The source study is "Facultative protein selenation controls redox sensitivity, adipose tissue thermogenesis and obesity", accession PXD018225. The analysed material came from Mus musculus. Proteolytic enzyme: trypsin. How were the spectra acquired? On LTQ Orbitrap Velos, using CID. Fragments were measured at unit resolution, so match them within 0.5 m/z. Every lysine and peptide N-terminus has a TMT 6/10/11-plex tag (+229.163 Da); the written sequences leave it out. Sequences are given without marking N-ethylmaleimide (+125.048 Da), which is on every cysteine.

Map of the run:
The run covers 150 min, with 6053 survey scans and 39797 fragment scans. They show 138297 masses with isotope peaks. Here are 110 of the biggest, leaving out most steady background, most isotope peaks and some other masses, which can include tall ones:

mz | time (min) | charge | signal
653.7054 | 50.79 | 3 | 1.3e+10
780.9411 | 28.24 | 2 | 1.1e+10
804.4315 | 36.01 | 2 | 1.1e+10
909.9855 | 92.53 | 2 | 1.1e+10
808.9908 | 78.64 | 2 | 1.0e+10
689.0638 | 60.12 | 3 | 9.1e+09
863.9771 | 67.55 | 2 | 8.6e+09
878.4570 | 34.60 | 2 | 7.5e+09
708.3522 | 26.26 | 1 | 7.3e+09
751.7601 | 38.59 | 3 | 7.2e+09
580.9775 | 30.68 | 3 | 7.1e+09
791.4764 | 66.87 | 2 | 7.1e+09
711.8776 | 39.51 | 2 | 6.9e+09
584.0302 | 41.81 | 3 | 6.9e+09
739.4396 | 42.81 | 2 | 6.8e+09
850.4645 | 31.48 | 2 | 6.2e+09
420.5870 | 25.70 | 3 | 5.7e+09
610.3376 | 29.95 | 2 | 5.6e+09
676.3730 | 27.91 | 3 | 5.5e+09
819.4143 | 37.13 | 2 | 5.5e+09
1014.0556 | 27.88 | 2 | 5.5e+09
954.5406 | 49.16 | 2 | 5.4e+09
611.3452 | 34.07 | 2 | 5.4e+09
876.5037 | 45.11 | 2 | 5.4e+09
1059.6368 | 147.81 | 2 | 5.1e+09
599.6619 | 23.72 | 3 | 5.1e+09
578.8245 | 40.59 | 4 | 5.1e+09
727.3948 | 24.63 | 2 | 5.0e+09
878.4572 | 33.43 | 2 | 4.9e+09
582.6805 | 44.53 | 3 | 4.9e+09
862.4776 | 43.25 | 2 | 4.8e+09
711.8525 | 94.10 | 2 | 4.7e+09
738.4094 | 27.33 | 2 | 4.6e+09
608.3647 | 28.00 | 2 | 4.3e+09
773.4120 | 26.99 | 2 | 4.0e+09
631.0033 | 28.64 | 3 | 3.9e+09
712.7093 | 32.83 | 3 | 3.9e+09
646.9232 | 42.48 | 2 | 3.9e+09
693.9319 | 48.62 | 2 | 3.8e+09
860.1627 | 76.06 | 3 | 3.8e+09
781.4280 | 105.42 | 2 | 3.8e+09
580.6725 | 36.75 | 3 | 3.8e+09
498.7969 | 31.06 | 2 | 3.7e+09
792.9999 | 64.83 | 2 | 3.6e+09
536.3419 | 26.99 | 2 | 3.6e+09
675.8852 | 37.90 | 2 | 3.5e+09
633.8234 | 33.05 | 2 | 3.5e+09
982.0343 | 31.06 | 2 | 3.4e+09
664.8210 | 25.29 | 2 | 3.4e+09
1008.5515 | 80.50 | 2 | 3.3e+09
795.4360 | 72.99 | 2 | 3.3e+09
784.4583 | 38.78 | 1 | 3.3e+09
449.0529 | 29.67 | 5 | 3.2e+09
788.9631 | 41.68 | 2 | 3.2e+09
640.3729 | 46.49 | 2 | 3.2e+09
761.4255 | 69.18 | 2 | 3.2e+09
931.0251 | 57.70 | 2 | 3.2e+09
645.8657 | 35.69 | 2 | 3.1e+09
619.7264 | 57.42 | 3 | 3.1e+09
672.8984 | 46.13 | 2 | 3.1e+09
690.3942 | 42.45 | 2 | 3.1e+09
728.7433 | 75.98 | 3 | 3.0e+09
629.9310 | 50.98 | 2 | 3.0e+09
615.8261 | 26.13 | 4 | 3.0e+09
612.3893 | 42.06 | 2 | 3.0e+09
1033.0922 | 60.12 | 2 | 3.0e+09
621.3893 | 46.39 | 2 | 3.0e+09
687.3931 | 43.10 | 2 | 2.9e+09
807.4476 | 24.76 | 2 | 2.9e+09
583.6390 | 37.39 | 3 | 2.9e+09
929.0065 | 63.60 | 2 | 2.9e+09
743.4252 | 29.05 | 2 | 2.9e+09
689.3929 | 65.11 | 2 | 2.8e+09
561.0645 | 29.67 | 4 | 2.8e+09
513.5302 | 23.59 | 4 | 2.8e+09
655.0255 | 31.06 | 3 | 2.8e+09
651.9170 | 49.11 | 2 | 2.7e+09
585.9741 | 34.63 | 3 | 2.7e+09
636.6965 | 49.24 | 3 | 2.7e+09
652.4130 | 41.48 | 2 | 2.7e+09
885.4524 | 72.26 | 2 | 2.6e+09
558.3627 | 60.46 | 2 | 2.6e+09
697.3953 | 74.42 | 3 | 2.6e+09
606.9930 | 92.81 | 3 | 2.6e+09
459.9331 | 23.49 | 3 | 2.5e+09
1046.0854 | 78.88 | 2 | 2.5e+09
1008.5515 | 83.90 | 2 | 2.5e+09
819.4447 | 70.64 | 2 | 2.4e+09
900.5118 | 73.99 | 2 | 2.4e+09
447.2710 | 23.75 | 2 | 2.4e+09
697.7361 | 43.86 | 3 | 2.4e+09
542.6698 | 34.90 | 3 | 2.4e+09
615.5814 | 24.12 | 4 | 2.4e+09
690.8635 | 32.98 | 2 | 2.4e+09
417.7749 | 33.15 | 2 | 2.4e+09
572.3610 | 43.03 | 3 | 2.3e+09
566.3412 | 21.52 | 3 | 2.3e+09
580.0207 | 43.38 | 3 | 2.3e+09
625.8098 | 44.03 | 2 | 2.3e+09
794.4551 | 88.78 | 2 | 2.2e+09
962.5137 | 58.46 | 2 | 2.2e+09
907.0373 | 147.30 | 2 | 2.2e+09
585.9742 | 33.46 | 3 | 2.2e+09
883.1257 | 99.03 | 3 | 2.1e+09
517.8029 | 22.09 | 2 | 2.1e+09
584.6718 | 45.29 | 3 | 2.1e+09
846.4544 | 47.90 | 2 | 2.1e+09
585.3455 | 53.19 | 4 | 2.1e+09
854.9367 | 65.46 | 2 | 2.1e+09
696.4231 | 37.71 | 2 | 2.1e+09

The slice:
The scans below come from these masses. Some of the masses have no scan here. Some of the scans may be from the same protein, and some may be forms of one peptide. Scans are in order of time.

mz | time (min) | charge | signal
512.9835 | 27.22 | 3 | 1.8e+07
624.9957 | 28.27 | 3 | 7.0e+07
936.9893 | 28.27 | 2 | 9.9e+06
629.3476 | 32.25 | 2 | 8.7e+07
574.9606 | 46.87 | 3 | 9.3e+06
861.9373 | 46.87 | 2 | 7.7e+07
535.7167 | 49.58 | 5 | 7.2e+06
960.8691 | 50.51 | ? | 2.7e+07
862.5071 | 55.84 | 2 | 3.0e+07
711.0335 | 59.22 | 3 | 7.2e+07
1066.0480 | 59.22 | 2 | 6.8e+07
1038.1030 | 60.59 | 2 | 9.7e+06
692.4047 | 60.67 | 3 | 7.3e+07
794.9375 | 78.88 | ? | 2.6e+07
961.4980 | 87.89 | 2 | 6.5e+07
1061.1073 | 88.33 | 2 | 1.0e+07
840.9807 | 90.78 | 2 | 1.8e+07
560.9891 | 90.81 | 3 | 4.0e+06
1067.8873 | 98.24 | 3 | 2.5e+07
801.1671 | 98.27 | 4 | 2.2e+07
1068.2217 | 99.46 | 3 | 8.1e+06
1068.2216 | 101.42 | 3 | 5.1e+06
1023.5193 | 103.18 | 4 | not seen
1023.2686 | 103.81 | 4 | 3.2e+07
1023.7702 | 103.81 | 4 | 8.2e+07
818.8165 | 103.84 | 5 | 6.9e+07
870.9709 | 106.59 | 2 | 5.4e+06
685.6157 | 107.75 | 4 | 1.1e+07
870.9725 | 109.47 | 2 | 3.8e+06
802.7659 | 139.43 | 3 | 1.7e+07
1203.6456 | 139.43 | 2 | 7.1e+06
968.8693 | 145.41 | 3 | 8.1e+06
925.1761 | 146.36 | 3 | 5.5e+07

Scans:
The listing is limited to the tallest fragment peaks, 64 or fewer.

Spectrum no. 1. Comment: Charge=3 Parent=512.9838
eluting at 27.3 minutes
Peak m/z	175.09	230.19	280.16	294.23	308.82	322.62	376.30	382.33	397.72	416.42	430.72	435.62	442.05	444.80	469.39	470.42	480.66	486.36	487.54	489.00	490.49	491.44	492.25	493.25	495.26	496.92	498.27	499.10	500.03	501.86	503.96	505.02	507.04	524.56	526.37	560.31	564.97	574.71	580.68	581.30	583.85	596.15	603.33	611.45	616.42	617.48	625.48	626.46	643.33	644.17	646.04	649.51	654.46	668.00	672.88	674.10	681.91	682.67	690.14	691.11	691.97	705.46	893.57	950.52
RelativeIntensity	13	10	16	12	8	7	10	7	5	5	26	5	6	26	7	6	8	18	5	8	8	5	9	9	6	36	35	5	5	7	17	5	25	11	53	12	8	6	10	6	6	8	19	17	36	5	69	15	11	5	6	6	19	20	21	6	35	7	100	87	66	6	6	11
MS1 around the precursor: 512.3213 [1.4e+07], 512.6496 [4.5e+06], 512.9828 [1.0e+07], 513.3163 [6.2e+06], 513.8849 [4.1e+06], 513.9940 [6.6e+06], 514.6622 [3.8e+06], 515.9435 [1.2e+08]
What it could be:
#1 KGPFYPTLR (prob. 99%)
Source protein: Malignant T-cell-amplified sequence 2 (Mcts2, Q9CQ21)
Fragment matches:
625.48 → b7(2+)
526.37 → b5(2+)
616.42 → a2
681.91 → b8(2+)
444.80 → b4(2+)
507.04 → precursor-H2O(3+)
672.88 → b8-H2O(2+)
486.36 → y4
175.09 → y1
294.23 → b1(2+)
950.52 → y8
649.51 → y5
893.57 → y7
487.54 → y4 13C

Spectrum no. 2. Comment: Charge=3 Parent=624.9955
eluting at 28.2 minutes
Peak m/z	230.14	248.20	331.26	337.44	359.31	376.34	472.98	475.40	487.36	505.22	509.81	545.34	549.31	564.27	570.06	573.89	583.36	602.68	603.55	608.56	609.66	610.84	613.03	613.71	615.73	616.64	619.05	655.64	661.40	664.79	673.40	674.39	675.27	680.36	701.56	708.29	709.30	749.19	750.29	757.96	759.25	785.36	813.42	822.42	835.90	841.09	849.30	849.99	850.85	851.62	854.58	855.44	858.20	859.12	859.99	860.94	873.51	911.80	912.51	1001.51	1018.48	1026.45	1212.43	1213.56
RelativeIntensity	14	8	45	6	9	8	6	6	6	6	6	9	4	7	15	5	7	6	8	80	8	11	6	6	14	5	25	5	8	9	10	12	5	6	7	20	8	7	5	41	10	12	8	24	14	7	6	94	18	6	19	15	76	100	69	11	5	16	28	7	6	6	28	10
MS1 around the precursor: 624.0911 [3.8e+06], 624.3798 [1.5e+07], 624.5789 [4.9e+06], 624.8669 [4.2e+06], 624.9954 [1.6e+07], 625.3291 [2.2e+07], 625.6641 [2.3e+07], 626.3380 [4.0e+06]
What it could be:
#1 EWYFGNADKER (prob. 99%)
Source protein: DnaJ heat shock protein family (Hsp40) member C13 (Dnajc13, D4AFX7)
Fragment matches:
849.99 → b10(2+)
331.26 → a1
757.96 → y10(2+)
912.51 → b5
1212.43 → b8
619.05 → precursor-H2O(3+)
708.29 → b3
785.36 → b9(2+)
1213.56 → b8 13C
359.31 → b1
664.79 → y9(2+)
545.34 → b2
661.40 → y3
709.30 → b3 13C
1001.51 → y7-NH3
583.36 → y8(2+)
841.09 → b10-H2O(2+)
680.36 → a3
1026.45 → b6
509.81 → y7(2+)
1018.48 → y7
549.31 → b7(2+)

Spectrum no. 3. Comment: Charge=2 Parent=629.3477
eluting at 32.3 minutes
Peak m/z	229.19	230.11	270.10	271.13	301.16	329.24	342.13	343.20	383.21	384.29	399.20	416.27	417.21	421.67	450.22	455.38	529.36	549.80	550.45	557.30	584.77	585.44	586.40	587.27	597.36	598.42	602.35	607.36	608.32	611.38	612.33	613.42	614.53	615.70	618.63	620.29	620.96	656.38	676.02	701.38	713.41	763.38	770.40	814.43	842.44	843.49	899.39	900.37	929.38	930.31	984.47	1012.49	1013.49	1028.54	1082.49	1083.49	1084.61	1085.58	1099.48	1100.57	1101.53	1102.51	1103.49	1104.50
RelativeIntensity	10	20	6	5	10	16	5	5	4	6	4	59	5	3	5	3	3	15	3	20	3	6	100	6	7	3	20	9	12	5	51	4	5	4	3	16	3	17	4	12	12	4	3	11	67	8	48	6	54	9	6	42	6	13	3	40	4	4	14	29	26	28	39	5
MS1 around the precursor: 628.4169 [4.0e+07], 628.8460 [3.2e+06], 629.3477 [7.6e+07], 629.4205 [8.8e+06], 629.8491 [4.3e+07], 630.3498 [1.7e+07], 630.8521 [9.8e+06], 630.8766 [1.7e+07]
What it could be:
#1 VCVGEGLAR (prob. 99%)
Source protein: Cytochrome P450 2E1 (Cyp2e1, Q05421)
Fragment matches:
842.44 → b5
416.27 → y4
929.38 → y8
899.39 → b6
1012.49 → b7
1083.49 → b8
557.30 → b2
602.35 → y6
656.38 → b3
620.29 → precursor-H2O(2+)
329.24 → b1
701.38 → y7
713.41 → b4
814.43 → a5
229.19 → y2-NH3
301.16 → a1
930.31 → y8 13C
843.49 → b5 13C
900.37 → b6 13C
1013.49 → b7 13C
417.21 → y4 13C
1084.61 → b8 13C
399.20 → y4-NH3
529.36 → a2

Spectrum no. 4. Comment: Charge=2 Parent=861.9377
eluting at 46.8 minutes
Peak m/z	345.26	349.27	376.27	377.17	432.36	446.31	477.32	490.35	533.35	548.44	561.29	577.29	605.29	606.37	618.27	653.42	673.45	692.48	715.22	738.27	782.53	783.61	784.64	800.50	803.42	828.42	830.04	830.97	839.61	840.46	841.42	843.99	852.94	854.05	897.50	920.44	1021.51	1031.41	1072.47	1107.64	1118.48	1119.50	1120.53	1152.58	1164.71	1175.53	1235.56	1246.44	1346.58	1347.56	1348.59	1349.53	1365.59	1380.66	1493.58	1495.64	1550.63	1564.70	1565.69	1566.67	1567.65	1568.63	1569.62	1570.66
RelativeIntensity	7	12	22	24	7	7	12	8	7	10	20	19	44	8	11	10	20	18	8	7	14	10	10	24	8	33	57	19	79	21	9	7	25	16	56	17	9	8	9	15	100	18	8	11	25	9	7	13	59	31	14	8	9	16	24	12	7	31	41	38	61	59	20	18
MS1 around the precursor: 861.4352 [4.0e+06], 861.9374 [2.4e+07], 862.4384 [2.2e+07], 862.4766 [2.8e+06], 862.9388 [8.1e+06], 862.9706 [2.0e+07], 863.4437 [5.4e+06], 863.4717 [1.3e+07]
What it could be:
#1 FCPTCGSATK (prob. 99%)
Source protein: NAD-capped RNA hydrolase NUDT12 (Nudt12, Q9DCN1)
Fragment matches:
1118.48 → y8
1346.58 → y9
605.29 → b2
852.94 → precursor-H2O(2+)
377.17 → b1
376.27 → y1
577.29 → a2
692.48 → y5
1119.50 → y8 13C
920.44 → y6
1246.44 → b8
477.32 → y2
349.27 → a1
618.27 → y4-NH3
548.44 → y3
1175.53 → b7
1021.51 → y7
606.37 → b2 13C
1031.41 → b5
803.42 → b4

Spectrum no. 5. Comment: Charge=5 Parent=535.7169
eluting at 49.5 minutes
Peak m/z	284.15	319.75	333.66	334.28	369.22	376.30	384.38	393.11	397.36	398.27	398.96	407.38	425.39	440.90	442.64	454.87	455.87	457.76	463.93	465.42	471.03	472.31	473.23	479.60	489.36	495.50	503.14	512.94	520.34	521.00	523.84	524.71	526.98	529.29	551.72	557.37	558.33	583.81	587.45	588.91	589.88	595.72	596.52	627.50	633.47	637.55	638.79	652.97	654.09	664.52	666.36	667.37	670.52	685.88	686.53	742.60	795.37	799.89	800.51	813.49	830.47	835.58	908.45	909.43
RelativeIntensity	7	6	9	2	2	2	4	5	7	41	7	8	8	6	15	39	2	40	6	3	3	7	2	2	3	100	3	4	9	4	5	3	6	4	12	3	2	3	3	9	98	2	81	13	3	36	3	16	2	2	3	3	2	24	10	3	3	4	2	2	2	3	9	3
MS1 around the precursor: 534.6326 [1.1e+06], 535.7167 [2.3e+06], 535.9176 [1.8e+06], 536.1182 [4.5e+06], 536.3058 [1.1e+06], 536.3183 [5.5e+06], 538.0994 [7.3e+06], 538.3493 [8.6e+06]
What it could be:
#1 LEGHELPADLPPHLIPPSKR (prob. 99%)
Source protein: EH domain-containing protein 1 (Ehd1, Q9WVK4)
Fragment matches:
495.50 → y11(3+)
589.88 → y14(3+)
596.52 → b9(2+)
398.27 → b5(2+)
457.76 → y10(3+)
454.87 → b6(2+)
637.55 → y9(2+)
685.88 → y10(2+)
652.97 → b10(2+)
627.50 → y15(3+)
908.45 → b6
520.34 → y7(2+)
588.91 → y8(2+)
333.66 → b4(2+)
407.38 → y5(2+)
472.31 → b2
529.29 → b3
795.37 → b5
742.60 → y11(2+)
666.36 → b4
909.43 → b6 13C
835.58 → y13(2+)
813.49 → y5
473.23 → b2 13C

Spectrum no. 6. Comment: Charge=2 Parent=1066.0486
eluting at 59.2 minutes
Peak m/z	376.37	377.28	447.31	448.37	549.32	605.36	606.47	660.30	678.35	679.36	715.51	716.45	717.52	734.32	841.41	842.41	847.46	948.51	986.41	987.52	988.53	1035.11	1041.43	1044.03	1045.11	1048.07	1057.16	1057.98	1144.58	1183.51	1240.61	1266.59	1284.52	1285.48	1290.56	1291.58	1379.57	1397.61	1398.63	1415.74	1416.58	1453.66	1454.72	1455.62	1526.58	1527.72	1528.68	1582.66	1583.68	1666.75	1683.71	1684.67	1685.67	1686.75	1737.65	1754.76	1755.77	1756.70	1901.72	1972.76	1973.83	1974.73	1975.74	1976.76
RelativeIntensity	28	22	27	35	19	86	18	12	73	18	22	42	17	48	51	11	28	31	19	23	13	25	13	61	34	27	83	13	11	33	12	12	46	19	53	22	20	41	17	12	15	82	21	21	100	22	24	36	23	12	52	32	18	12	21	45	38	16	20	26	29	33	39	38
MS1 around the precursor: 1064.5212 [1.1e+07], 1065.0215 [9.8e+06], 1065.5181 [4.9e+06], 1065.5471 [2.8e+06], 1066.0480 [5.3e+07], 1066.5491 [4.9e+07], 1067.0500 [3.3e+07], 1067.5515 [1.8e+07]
What it could be:
#1 FATEYCNTIEGTAK (prob. 99%)
Source protein: Dynamin-1-like protein (Dnm1l, Q8K1M6)
Fragment matches:
1526.58 → b10
605.36 → y4
1057.16 → precursor-H2O(2+)
1453.66 → y10
678.35 → b4
1290.56 → y9
1683.71 → y12
841.41 → b5
734.32 → y5
1284.52 → b8
1754.76 → y13
1397.61 → b9
1582.66 → y11
448.37 → b2
1183.51 → b7
948.51 → y7
376.37 → y1
847.46 → y6
447.31 → y2
1583.68 → b11
1527.72 → b10 13C
1291.58 → y9 13C
1454.72 → y10 13C
1737.65 → b13-H2O
1379.57 → b9-H2O
549.32 → b3
1285.48 → b8 13C
606.47 → y4 13C
679.36 → b4 13C
1398.63 → b9 13C
1041.43 → a6
1666.75 → b12-H2O or y12-NH3
660.30 → b4-H2O
1266.59 → b8-H2O
842.41 → b5 13C

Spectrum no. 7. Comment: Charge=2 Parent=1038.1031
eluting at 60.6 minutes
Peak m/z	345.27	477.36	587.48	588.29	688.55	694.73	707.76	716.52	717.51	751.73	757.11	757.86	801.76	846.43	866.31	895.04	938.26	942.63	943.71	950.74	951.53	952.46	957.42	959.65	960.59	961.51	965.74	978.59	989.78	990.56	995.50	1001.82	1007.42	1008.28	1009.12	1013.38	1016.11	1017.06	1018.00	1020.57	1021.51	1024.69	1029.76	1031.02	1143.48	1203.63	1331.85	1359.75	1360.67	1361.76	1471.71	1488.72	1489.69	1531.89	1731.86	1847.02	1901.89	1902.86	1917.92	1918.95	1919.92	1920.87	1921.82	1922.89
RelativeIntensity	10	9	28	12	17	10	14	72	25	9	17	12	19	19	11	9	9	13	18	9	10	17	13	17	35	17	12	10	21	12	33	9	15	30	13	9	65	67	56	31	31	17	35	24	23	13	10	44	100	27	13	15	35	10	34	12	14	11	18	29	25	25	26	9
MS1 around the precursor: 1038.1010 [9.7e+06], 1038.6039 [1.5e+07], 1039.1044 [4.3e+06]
What it could be:
#1 KEPELFQTVAEGLR (prob. 99%)
Source protein: EH domain-containing protein 1 (Ehd1, Q9WVK4)
Fragment matches:
716.52 → b2
1359.75 → y12
1020.57 → y9
587.48 → b1
717.51 → b2 13C
801.76 → b10(2+)
688.55 → a2
1488.72 → y13
1471.71 → y13-NH3
942.63 → b4
588.29 → b1 13C
866.31 → b11(2+)
345.27 → y3

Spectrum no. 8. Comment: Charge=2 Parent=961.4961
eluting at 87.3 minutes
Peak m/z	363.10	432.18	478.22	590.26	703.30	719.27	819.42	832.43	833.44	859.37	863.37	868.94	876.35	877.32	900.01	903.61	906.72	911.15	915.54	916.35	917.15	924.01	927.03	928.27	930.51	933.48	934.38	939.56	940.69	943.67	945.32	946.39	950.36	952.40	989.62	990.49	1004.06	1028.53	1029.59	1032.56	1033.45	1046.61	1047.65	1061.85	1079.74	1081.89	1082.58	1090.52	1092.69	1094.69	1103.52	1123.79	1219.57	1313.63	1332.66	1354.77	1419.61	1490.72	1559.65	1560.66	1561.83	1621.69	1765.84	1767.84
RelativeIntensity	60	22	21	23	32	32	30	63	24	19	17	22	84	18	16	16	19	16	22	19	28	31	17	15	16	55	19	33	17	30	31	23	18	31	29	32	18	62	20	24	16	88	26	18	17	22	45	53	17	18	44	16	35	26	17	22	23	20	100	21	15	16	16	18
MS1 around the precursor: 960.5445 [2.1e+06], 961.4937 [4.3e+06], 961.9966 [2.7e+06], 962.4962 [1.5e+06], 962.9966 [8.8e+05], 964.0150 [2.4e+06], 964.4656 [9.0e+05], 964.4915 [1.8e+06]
What it could be:
#1 AMASLETIGPLMN[Deamidated]GMR (prob. 99%)
Source protein: DnaJ heat shock protein family (Hsp40) member C13 (Dnajc13, D4AFX7)
Fragment matches:
1559.65 → b13
1046.61 → b8
876.35 → y8
832.43 → b6
1028.53 → b8-H2O
363.10 → y3
933.48 → b7
1090.52 → y10
1103.52 → b9
1219.57 → y11
703.30 → b5
952.40 → precursor-H2O(2+)
819.42 → y7
989.62 → y9
1313.63 → b11
1047.65 → b8 13C
833.44 → b6 13C
590.26 → b4
1419.61 → y13
915.54 → b7-H2O
432.18 → b2
478.22 → y4
1560.66 → b13 13C
1490.72 → y14
1029.59 → b8-H2O 13C
934.38 → b7 13C
859.37 → y8-NH3
877.32 → y8 13C
1332.66 → y12
1621.69 → y15

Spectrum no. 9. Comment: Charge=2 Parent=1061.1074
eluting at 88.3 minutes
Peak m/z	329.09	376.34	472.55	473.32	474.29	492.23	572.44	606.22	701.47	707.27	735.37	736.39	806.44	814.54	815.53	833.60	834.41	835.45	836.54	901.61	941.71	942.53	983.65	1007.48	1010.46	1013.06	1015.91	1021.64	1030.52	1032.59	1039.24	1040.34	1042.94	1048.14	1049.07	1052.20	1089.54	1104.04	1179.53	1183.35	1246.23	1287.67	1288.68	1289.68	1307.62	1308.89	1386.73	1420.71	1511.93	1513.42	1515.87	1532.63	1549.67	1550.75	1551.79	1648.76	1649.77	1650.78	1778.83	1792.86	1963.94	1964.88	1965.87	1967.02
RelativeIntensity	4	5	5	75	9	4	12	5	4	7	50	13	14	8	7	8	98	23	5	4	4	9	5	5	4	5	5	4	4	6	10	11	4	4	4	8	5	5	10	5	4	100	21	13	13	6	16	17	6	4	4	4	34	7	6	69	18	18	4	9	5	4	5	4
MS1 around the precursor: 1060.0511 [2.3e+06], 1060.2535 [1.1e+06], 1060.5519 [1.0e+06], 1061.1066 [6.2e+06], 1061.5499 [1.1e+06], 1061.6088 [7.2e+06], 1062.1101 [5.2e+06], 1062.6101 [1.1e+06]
What it could be:
#1 VYNEVPTFQLEVPK (prob. 99%)
Source protein: DnaJ heat shock protein family (Hsp40) member C13 (Dnajc13, D4AFX7)
Fragment matches:
1287.67 → y9
834.41 → b5
473.32 → y2
1648.76 → b12
735.37 → b4
1549.67 → b11
835.45 → b5 13C
1288.68 → y9 13C
1649.77 → b12 13C
1420.71 → b10
1386.73 → y10
806.44 → a5
1307.62 → b9
736.39 → b4 13C
572.44 → y3
1179.53 → b8
1792.86 → y13
942.53 → y6
814.54 → y5
1052.20 → precursor-H2O(2+)
1550.75 → b11 13C
707.27 → a4
1032.59 → b7
376.34 → y1
1089.54 → y7
606.22 → b3
492.23 → b2
1515.87 → y11
701.47 → y4
329.09 → b1
1532.63 → b11-NH3

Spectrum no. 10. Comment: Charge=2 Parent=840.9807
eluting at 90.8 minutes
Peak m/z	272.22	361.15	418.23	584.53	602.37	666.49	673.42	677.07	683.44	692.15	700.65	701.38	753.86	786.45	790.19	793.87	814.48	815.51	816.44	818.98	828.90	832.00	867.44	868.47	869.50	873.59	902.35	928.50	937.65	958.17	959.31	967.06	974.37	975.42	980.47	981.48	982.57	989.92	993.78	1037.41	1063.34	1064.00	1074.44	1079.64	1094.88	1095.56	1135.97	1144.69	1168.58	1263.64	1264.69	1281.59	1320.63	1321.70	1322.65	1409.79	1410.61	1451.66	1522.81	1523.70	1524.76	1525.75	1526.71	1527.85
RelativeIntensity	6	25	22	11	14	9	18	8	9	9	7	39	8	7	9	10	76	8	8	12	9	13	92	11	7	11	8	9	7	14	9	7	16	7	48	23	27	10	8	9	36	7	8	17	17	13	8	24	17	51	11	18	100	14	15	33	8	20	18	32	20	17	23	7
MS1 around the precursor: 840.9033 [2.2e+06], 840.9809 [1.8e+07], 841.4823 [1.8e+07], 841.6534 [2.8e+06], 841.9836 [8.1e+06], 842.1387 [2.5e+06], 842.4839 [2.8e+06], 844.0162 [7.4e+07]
What it could be:
#1 MGPSVLPAWLQPR (prob. 99%)
Source protein: Very-long-chain (3R)-3-hydroxyacyl-CoA dehydratase 4 (Hacd4, A2AKM2)
Fragment matches:
1320.63 → y12
867.44 → y7
814.48 → b6
1263.64 → y11
980.47 → y8
701.38 → b5
1409.79 → b11
982.57 → b8
361.15 → b1
981.48 → y8 13C
418.23 → b2
673.42 → a5
1281.59 → b10
1168.58 → b9
1079.64 → y9
602.37 → b4
1321.70 → y12 13C
832.00 → precursor-H2O(2+)
868.47 → y7 13C
1264.69 → y11 13C
683.44 → b5-H2O
815.51 → b6 13C
1410.61 → b11 13C
786.45 → a6
272.22 → y2

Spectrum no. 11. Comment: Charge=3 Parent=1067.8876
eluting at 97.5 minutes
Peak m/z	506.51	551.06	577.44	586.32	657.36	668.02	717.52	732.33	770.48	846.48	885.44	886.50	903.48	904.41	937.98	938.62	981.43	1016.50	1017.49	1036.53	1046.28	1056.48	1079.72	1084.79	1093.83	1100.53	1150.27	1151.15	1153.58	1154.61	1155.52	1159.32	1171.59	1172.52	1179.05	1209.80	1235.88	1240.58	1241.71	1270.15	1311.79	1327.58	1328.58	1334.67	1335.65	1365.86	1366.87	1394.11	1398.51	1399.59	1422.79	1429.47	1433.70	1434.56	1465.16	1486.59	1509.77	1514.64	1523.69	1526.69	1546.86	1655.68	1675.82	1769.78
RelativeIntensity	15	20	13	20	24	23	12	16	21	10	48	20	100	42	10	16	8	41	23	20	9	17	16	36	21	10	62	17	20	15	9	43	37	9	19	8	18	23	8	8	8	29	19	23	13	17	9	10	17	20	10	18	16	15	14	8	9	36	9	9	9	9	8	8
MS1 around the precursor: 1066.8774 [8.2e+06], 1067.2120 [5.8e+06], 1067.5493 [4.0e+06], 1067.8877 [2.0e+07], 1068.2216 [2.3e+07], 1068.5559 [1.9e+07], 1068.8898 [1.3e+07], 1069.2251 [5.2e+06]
What it could be:
#1 ELGGAIDSGAAYVLEQASSHIGNSTQAAVR (prob. 99%)
Source protein: Atlastin-3 (Atl3, Q91YH5)
Fragment matches:
903.48 → y9
1150.27 → b21(2+)
885.44 → b7
1159.32 → y23(2+)
904.41 → y9 13C
1016.50 → y10
1171.59 → b11
1084.79 → b20-H2O(2+)
1514.64 → b29(2+)
1327.58 → y13
657.36 → b5
668.02 → b12(2+)
1017.49 → y10 13C
1334.67 → b12
1240.58 → y12
770.48 → b6
1093.83 → b20(2+)
886.50 → b7 13C
1153.58 → y11
586.32 → b4
1179.05 → b22(2+)
1328.58 → y13 13C
1429.47 → b27(2+)
1235.88 → b23(2+)
1365.86 → y28(2+)
1433.70 → b13
732.33 → y7
1434.56 → b13 13C
1154.61 → y11 13C
1465.16 → b28(2+)
1335.65 → b12 13C
577.44 → y11(2+)
717.52 → b13(2+)
1394.11 → b26(2+)
937.98 → b17(2+)
1100.53 → b10
846.48 → y8
1655.68 → y16
1172.52 → b11 13C
1526.69 → y15
1546.86 → b14
1509.77 → y15-NH3
1675.82 → b15
1270.15 → b24-H2O(2+)
1241.71 → y12 13C
981.43 → b18(2+)

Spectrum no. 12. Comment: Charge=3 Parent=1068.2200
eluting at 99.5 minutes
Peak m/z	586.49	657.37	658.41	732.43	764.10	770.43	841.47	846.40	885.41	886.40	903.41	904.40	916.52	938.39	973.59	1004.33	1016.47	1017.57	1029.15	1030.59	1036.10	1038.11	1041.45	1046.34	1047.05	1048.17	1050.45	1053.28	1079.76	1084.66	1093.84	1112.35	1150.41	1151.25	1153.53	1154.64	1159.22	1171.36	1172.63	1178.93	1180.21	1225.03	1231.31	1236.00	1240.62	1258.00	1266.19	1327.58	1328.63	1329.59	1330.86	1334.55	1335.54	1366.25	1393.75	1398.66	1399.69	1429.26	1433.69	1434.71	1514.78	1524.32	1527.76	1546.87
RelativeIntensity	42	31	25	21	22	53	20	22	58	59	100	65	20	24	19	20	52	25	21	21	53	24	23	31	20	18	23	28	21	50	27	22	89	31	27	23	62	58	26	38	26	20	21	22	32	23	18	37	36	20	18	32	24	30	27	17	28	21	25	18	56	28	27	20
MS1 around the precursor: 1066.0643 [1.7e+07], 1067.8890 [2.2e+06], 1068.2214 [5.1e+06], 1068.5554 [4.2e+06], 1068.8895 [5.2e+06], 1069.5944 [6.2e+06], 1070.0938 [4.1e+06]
What it could be:
#1 ELGGAIDSGAAYVLEQASSHIGNSTQAAVR picked at isotope +1 (prob. 75%)
#2 ELGGAIDSGAAYVLEQ[Deamidated]ASSHIGNSTQAAVR (prob. 10%)
The extra dalton could be deamidation or an isotope peak.
Source protein: Atlastin-3 (Atl3, Q91YH5)
Fragment matches, assuming the first:
903.41 → y9
1150.41 → b21(2+)
904.40 → y9 13C
1159.22 → y23(2+)
885.41 → b7
770.43 → b6
1016.47 → y10
1084.66 → b20-H2O(2+)
1178.93 → b22(2+)
1327.58 → y13
1328.63 → y13 13C
1334.55 → b12
1240.62 → y12
657.37 → b5
1393.75 → b26(2+)
1153.53 → y11
1433.69 → b13
1017.57 → y10 13C
1335.54 → b12 13C
938.39 → b17(2+)
1154.64 → y11 13C
846.40 → y8
764.10 → y15(2+)
1429.26 → b27(2+)
732.43 → y7
1546.87 → b14
1434.71 → b13 13C
1398.66 → y14

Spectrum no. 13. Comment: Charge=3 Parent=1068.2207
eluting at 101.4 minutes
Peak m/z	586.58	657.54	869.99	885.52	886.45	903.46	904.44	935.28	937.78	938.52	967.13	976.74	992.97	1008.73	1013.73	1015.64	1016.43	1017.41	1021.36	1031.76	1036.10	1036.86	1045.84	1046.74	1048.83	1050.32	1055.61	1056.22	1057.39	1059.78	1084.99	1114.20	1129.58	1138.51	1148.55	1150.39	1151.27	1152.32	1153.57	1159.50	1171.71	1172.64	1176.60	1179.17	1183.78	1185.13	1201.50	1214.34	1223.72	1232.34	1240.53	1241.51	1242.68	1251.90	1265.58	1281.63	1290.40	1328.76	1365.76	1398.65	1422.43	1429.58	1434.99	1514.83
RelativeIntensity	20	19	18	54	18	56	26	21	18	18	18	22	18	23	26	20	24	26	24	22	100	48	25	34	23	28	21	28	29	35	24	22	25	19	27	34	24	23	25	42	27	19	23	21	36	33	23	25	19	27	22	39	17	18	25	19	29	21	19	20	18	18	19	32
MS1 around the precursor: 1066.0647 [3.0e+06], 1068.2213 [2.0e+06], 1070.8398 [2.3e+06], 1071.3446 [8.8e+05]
What it could be:
#1 ELGGAIDSGAAYVLEQASSHIGNSTQAAVR picked at isotope +1 (prob. 70%)
#2 ELGGAIDSGAAYVLEQ[Deamidated]ASSHIGNSTQAAVR (prob. 10%)
The extra dalton could be deamidation or an isotope peak.
Source protein: Atlastin-3 (Atl3, Q91YH5)
Fragment matches, assuming the first:
903.46 → y9
885.52 → b7
1159.50 → y23(2+)
1150.39 → b21(2+)
1171.71 → b11
904.44 → y9 13C
1153.57 → y11
1016.43 → y10 or y19(2+)
1240.53 → y12
1398.65 → y14
1172.64 → b11 13C
657.54 → b5
1365.76 → y28(2+)
886.45 → b7 13C
1422.43 → y29(2+)
1429.58 → b27(2+)

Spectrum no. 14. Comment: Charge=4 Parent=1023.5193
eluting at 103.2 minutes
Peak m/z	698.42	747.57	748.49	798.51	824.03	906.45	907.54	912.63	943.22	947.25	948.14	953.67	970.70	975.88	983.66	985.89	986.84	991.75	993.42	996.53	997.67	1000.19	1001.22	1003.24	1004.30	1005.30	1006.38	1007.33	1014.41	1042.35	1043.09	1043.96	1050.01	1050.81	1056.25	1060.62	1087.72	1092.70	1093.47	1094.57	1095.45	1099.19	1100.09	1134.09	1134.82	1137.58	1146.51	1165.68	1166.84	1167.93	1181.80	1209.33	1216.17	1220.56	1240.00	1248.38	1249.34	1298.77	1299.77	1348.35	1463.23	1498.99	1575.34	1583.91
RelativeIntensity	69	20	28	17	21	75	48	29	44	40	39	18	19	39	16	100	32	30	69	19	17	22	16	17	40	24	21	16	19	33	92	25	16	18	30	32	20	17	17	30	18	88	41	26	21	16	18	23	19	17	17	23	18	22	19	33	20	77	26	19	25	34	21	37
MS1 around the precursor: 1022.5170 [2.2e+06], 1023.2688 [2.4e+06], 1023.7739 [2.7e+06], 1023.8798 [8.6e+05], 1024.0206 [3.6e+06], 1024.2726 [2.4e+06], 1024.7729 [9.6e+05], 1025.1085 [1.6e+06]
What it could be:
#1 NHIHSCFSDVTCFLLPHPGLQVATSPNFDGK picked at isotope +1 (prob. 99%)
Source protein: Atlastin-3 (Atl3, Q91YH5)
Fragment matches:
985.89 → b13(2+)
1099.19 → b15(2+)
1298.77 → y21(2+)
906.45 → y6
698.42 → b9(2+)
993.42 → y7
907.54 → y6 13C
947.25 → y16(2+)
1004.30 → y17(2+)
975.88 → b22(3+)
1583.91 → b25-H2O(2+)
1498.99 → b23(2+)
1042.35 → b14(2+)
1248.38 → y20(2+)
1060.62 → y18(2+)
1094.57 → y8
912.63 → b12(2+)
1134.09 → y19(2+)
1463.23 → b22(2+)
1165.68 → y9
1166.84 → y9 13C
1348.35 → y22(2+)
1095.45 → y8 13C
1216.17 → b17(2+)
1181.80 → b28(3+)
798.51 → b11(2+)

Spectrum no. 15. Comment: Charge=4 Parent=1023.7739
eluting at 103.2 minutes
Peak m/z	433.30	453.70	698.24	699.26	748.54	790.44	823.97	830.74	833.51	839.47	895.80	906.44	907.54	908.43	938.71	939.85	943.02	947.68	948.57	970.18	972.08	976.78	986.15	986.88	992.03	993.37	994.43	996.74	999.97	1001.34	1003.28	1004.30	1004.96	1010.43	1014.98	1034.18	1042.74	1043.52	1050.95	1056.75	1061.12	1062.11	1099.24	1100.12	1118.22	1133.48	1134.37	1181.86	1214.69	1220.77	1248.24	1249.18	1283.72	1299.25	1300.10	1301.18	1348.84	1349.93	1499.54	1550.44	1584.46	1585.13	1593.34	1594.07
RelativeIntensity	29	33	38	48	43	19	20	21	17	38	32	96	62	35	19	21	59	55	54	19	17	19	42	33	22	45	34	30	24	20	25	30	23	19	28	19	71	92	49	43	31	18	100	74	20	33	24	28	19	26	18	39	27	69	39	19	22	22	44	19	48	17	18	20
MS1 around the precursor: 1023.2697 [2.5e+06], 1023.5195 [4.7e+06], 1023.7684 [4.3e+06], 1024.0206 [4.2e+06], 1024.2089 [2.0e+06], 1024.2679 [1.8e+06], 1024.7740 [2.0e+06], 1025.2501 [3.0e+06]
What it could be:
#1 NHIHSCFSDVTCFLLPHPGLQVATSPNFDGK picked at isotope +2 (prob. 80%)
#2 N[Deamidated]HIHSCFSDVTCFLLPHPGLQVATSPNFDGK picked at isotope +1 (prob. 10%)
#3 NHIHSCFSDVTCFLLPHPGLQ[Deamidated]VATSPNFDGK picked at isotope +1 (prob. 5%)
The extra dalton could be deamidation or an isotope peak.
Source protein: Atlastin-3 (Atl3, Q91YH5)
Fragment matches, assuming the first:
1099.24 → b15(2+)
906.44 → y6
1042.74 → b14(2+)
907.54 → y6 13C
943.02 → b21(3+)
947.68 → y16(2+)
993.37 → y7
986.15 → b13(2+)
698.24 → b9(2+)
994.43 → y7 13C
453.70 → y6(2+)
1004.30 → y17(2+)
433.30 → y2
1181.86 → b28(3+)
1349.93 → b20(2+)
830.74 → y14(2+)
938.71 → y16-H2O(2+)
790.44 → a5
1248.24 → y20(2+)

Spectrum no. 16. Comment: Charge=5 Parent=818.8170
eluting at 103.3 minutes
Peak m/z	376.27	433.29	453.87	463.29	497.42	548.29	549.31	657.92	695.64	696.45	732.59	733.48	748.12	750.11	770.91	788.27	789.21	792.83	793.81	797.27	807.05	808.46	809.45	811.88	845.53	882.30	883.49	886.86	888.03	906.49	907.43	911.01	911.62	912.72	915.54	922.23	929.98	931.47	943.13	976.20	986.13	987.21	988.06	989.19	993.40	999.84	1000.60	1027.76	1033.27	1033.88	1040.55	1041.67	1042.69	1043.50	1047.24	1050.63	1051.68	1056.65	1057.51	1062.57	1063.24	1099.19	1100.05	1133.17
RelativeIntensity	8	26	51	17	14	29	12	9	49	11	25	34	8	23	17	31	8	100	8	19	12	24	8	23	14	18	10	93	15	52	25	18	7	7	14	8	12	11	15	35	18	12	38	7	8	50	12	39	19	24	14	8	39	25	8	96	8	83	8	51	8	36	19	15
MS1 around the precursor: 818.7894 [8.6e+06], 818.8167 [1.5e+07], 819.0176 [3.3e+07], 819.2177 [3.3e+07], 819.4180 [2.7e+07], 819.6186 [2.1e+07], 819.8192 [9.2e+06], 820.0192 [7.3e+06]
What it could be:
#1 NHIHSCFSDVTCFLLPHPGLQVATSPNFDGK (prob. 98%)
Source protein: Atlastin-3 (Atl3, Q91YH5)
Fragment matches:
906.49 → y6
453.87 → y6(2+)
1062.57 → b25(3+)
999.84 → b23(3+)
1042.69 → b14(2+)
1099.19 → b15(2+)
976.20 → b22(3+)
548.29 → y3
433.29 → y2
907.43 → y6 13C
986.13 → b13(2+)
463.29 → b2-H2O
497.42 → y7(2+)
549.31 → y3 13C
748.12 → b10(2+)
376.27 → y1
993.40 → y7

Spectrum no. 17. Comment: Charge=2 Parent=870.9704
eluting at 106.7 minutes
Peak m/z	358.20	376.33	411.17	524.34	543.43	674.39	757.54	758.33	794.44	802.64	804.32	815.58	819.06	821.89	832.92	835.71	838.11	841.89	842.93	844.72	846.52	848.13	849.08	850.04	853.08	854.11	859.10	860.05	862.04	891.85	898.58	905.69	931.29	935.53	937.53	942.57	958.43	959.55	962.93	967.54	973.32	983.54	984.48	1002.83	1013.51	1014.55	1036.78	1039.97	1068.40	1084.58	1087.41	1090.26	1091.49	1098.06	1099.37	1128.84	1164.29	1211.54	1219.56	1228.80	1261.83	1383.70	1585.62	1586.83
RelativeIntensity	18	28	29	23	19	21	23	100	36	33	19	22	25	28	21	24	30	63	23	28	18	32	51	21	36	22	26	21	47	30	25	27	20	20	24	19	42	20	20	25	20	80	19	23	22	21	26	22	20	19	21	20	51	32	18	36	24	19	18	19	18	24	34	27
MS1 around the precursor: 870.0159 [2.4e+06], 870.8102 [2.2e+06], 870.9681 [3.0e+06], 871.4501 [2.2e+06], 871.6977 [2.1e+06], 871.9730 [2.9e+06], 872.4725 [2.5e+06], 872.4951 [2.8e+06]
What it could be:
#1 QTALDIAAFWGYR (prob. 95%)
Source protein: NAD-capped RNA hydrolase NUDT12 (Nudt12, Q9DCN1)
Fragment matches:
758.33 → b5
983.54 → y8
862.04 → precursor-H2O(2+)
1383.70 → y12
1013.51 → b8
942.57 → b7
1211.54 → y10
984.48 → y8 13C
358.20 → b1

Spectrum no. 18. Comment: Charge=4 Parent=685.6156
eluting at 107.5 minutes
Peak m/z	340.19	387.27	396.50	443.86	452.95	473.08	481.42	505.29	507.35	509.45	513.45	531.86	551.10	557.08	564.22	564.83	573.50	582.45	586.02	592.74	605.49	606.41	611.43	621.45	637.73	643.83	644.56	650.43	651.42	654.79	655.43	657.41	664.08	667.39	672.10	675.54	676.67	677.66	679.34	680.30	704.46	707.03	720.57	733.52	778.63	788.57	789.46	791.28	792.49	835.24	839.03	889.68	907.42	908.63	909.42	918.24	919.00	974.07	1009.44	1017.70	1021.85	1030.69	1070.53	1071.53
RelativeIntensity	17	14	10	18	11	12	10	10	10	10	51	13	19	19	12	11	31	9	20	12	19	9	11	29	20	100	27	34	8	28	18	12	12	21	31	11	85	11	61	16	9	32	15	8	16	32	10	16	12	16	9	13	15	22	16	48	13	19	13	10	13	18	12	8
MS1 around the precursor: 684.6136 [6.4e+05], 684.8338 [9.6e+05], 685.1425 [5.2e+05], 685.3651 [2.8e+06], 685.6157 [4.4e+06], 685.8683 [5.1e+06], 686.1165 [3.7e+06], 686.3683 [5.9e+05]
What it could be: not identified

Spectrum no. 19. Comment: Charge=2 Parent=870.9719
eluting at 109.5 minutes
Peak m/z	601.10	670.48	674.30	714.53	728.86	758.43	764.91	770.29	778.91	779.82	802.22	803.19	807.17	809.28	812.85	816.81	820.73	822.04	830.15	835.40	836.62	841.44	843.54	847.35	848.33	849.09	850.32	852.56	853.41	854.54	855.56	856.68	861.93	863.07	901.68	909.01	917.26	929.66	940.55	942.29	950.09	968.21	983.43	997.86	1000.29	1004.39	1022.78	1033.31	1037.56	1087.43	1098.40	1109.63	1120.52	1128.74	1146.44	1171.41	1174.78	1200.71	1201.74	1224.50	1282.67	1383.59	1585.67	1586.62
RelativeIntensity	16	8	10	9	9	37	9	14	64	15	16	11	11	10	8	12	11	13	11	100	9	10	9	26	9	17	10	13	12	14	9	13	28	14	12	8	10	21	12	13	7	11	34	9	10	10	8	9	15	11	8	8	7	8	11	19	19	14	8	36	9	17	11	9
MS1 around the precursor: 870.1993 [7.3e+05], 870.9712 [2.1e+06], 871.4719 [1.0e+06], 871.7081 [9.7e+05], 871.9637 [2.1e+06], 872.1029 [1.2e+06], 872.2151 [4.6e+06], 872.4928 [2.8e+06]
Same precursor as scan 17, but 3 min later. Recurring here: scan 17's b5, b7, y8 and y12.
What it could be:
#1 QTALDIAAFWGYR (prob. 90%)
Source protein: NAD-capped RNA hydrolase NUDT12 (Nudt12, Q9DCN1)
Fragment matches:
758.43 → b5
983.43 → y8
861.93 → precursor-H2O(2+)
1383.59 → y12
942.29 → b7
1282.67 → y11
1098.40 → y9

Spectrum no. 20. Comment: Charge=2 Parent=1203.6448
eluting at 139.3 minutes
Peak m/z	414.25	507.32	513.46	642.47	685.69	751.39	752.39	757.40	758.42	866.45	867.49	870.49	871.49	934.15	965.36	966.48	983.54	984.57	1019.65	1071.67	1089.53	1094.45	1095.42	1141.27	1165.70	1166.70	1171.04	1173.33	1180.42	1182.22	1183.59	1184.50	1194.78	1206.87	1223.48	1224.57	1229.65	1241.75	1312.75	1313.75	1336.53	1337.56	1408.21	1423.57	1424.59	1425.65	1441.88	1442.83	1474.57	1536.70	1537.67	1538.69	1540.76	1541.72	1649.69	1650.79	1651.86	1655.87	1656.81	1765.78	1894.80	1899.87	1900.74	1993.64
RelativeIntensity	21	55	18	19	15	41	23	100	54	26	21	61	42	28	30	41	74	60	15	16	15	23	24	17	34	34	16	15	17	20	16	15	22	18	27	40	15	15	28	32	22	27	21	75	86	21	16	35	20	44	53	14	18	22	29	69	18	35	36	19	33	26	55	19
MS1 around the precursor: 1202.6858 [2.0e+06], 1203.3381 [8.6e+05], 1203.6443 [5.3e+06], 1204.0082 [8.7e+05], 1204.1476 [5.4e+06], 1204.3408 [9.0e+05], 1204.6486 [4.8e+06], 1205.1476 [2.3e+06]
What it could be:
#1 ALVEDIISLEEVDEDMK (prob. 99%)
Source protein: Ribosome-recycling factor, mitochondrial (Mrrf, Q9D6S7)
Fragment matches:
757.40 → b5
1423.57 → y10
983.54 → b7
870.49 → b6
507.32 → y2
758.42 → b5 13C
1536.70 → y11
871.49 → b6 13C
751.39 → y4
1656.81 → b13 13C
1655.87 → b13
1165.70 → b9-H2O
965.36 → y6
1649.69 → y12
1312.75 → b10
1223.48 → y8
866.45 → y5
1899.87 → b15
1094.45 → y7
752.39 → y4 13C
1194.78 → precursor-H2O(2+)
1336.53 → y9
414.25 → b2
642.47 → b4
513.46 → b3
1540.76 → b12
1441.88 → b11
1183.59 → b9
1184.50 → b9 13C

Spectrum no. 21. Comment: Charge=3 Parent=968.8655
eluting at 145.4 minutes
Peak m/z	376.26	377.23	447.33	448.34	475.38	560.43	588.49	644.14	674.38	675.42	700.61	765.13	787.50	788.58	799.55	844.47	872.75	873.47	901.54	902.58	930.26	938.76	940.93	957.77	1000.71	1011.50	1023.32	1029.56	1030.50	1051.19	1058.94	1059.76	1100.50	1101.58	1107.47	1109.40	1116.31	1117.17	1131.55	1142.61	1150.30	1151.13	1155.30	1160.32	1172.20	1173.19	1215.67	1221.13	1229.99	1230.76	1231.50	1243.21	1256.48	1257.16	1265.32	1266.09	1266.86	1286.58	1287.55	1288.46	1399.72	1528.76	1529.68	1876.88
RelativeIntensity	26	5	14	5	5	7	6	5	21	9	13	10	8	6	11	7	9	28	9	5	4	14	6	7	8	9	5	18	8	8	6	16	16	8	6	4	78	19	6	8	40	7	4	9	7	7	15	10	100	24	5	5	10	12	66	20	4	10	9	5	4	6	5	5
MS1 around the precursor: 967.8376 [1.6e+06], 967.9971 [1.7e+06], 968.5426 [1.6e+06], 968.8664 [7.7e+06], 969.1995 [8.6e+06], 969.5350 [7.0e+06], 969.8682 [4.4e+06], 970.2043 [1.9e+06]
What it could be:
#1 GTIDDLQQGELESFIQNLNLAK (prob. 90%)
Source protein: CCAAT/enhancer-binding protein zeta (Cebpz, P53569)
Fragment matches:
1229.99 → b20(2+)
1116.31 → b18(2+)
1265.32 → b21(2+)
376.26 → y1
674.38 → y4
1029.56 → y7
1100.50 → b8
1059.76 → b17(2+)
447.33 → y2
938.76 → b15(2+)
700.61 → b11(2+)
799.55 → b13-H2O(2+)
765.13 → b12(2+)
1286.58 → b10
1221.13 → b20-H2O(2+) or b20-NH3(2+)
1287.55 → b10 13C
901.54 → y6
1011.50 → y7-H2O
675.42 → y4 13C
787.50 → y5
1142.61 → y8
1030.50 → y7 13C
1101.58 → b8 13C
844.47 → b6
560.43 → y3
1528.76 → b12
902.58 → y6 13C
377.23 → y1 13C
448.34 → y2 13C
1529.68 → b12 13C
1399.72 → b11

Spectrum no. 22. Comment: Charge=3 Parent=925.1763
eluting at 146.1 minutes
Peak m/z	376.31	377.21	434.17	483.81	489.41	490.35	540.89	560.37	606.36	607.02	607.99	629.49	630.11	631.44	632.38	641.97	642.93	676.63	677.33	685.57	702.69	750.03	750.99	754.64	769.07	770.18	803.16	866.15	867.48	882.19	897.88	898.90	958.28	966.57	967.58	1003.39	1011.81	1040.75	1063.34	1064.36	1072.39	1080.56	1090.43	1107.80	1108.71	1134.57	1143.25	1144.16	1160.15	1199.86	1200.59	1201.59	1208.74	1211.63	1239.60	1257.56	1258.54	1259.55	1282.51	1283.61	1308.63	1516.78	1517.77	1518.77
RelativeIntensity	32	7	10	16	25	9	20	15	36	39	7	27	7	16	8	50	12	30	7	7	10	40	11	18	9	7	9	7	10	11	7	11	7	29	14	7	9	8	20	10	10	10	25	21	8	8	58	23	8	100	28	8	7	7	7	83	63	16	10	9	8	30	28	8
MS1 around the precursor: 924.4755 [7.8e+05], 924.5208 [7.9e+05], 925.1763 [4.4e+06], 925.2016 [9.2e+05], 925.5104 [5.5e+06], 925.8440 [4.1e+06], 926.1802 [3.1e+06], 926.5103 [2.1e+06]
What it could be:
#1 SPQVILVNMASFPECTAAAIK (prob. 99%)
Source protein: Ribosome-recycling factor, mitochondrial (Mrrf, Q9D6S7)
Fragment matches:
1199.86 → b20(2+)
1257.56 → y9
1258.54 → y9 13C
1143.25 → b19(2+)
641.97 → b10(2+)
750.03 → b12-H2O(2+)
606.36 → b9(2+)
376.31 → y1
676.63 → b11-H2O(2+)
1516.78 → b12
966.57 → b7
1517.77 → b12 13C
629.49 → y9(2+)
489.41 → y2
1107.80 → b18(2+) or y18-H2O(2+)
754.64 → b5
631.44 → y4
560.37 → y3
967.58 → b7 13C
702.69 → y5 or y10(2+)
867.48 → b6
1080.56 → b8
1072.39 → b17(2+)
490.35 → y2 13C
632.38 → y4 13C
377.21 → y1 13C
1239.60 → y9-H2O
1211.63 → b9

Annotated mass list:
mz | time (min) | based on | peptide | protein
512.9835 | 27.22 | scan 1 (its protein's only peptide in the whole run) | KGPFYPTLR | Mcts2 (rests on one peptide)
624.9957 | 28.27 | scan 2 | EWYFGNADKER | Dnajc13
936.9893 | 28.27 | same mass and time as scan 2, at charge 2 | EWYFGNADKER | Dnajc13
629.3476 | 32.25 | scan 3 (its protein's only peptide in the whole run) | VCVGEGLAR | Cyp2e1 (rests on one peptide)
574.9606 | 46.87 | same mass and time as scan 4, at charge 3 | FCPTCGSATK | Nudt12
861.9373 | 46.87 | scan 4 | FCPTCGSATK | Nudt12
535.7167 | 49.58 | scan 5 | LEGHELPADLPPHLIPPSKR | Ehd1
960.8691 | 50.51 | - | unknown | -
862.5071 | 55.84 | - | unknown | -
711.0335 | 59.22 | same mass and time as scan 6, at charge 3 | FATEYCNTIEGTAK | Dnm1l
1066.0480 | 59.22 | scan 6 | FATEYCNTIEGTAK | Dnm1l
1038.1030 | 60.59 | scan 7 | KEPELFQTVAEGLR | Ehd1
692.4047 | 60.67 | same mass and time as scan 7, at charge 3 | KEPELFQTVAEGLR | Ehd1
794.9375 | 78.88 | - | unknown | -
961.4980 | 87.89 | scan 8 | AMASLETIGPLMN[Deamidated]GMR | Dnajc13
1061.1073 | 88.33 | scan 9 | VYNEVPTFQLEVPK | Dnajc13
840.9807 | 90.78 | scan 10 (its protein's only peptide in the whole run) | MGPSVLPAWLQPR | Hacd4 (rests on one peptide)
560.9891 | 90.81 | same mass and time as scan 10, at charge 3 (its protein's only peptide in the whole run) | MGPSVLPAWLQPR | Hacd4 (rests on one peptide)
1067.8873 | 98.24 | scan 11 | ELGGAIDSGAAYVLEQASSHIGNSTQAAVR | Atl3
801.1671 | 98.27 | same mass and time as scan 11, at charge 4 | ELGGAIDSGAAYVLEQASSHIGNSTQAAVR | Atl3
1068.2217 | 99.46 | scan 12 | ELGGAIDSGAAYVLEQASSHIGNSTQAAVR picked at isotope +1 (uncertain) | Atl3
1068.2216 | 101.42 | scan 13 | ELGGAIDSGAAYVLEQASSHIGNSTQAAVR picked at isotope +1 (uncertain) | Atl3
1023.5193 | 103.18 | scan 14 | NHIHSCFSDVTCFLLPHPGLQVATSPNFDGK picked at isotope +1 | Atl3
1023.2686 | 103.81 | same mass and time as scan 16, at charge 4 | NHIHSCFSDVTCFLLPHPGLQVATSPNFDGK | Atl3
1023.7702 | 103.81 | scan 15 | NHIHSCFSDVTCFLLPHPGLQVATSPNFDGK picked at isotope +2 (uncertain) | Atl3
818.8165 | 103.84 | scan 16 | NHIHSCFSDVTCFLLPHPGLQVATSPNFDGK | Atl3
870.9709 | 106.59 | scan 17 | QTALDIAAFWGYR | Nudt12
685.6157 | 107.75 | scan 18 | unknown | -
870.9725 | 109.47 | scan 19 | QTALDIAAFWGYR | Nudt12
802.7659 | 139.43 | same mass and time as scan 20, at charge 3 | ALVEDIISLEEVDEDMK | Mrrf
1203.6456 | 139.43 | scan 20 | ALVEDIISLEEVDEDMK | Mrrf
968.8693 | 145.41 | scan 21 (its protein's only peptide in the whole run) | GTIDDLQQGELESFIQNLNLAK | Cebpz (rests on one peptide)
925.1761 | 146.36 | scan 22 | SPQVILVNMASFPECTAAAIK | Mrrf

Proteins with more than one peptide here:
- Scans 2, 8 and 9: 3 peptides of DnaJ heat shock protein family (Hsp40) member C13 (Dnajc13, D4AFX7). These scans cover residues 980-990, 1700-1713 and 2090-2105 of its 2248 residues.
- Scans 4, 17 and 19: 2 peptides of NAD-capped RNA hydrolase NUDT12 (Nudt12, Q9DCN1). These scans cover residues 80-92 and 283-292 of its 462 residues.
- Scans 5 and 7: 2 peptides of EH domain-containing protein 1 (Ehd1, Q9WVK4). These scans cover residues 13-26 and 512-531 of its 534 residues.
- Scans 11, 12, 13, 14, 15 and 16: 2 peptides of Atlastin-3 (Atl3, Q91YH5). These scans cover residues 251-281 and 498-527 of its 541 residues.
- Scans 20 and 22: 2 peptides of Ribosome-recycling factor, mitochondrial (Mrrf, Q9D6S7). These scans cover residues 77-93 and 140-160 of its 262 residues.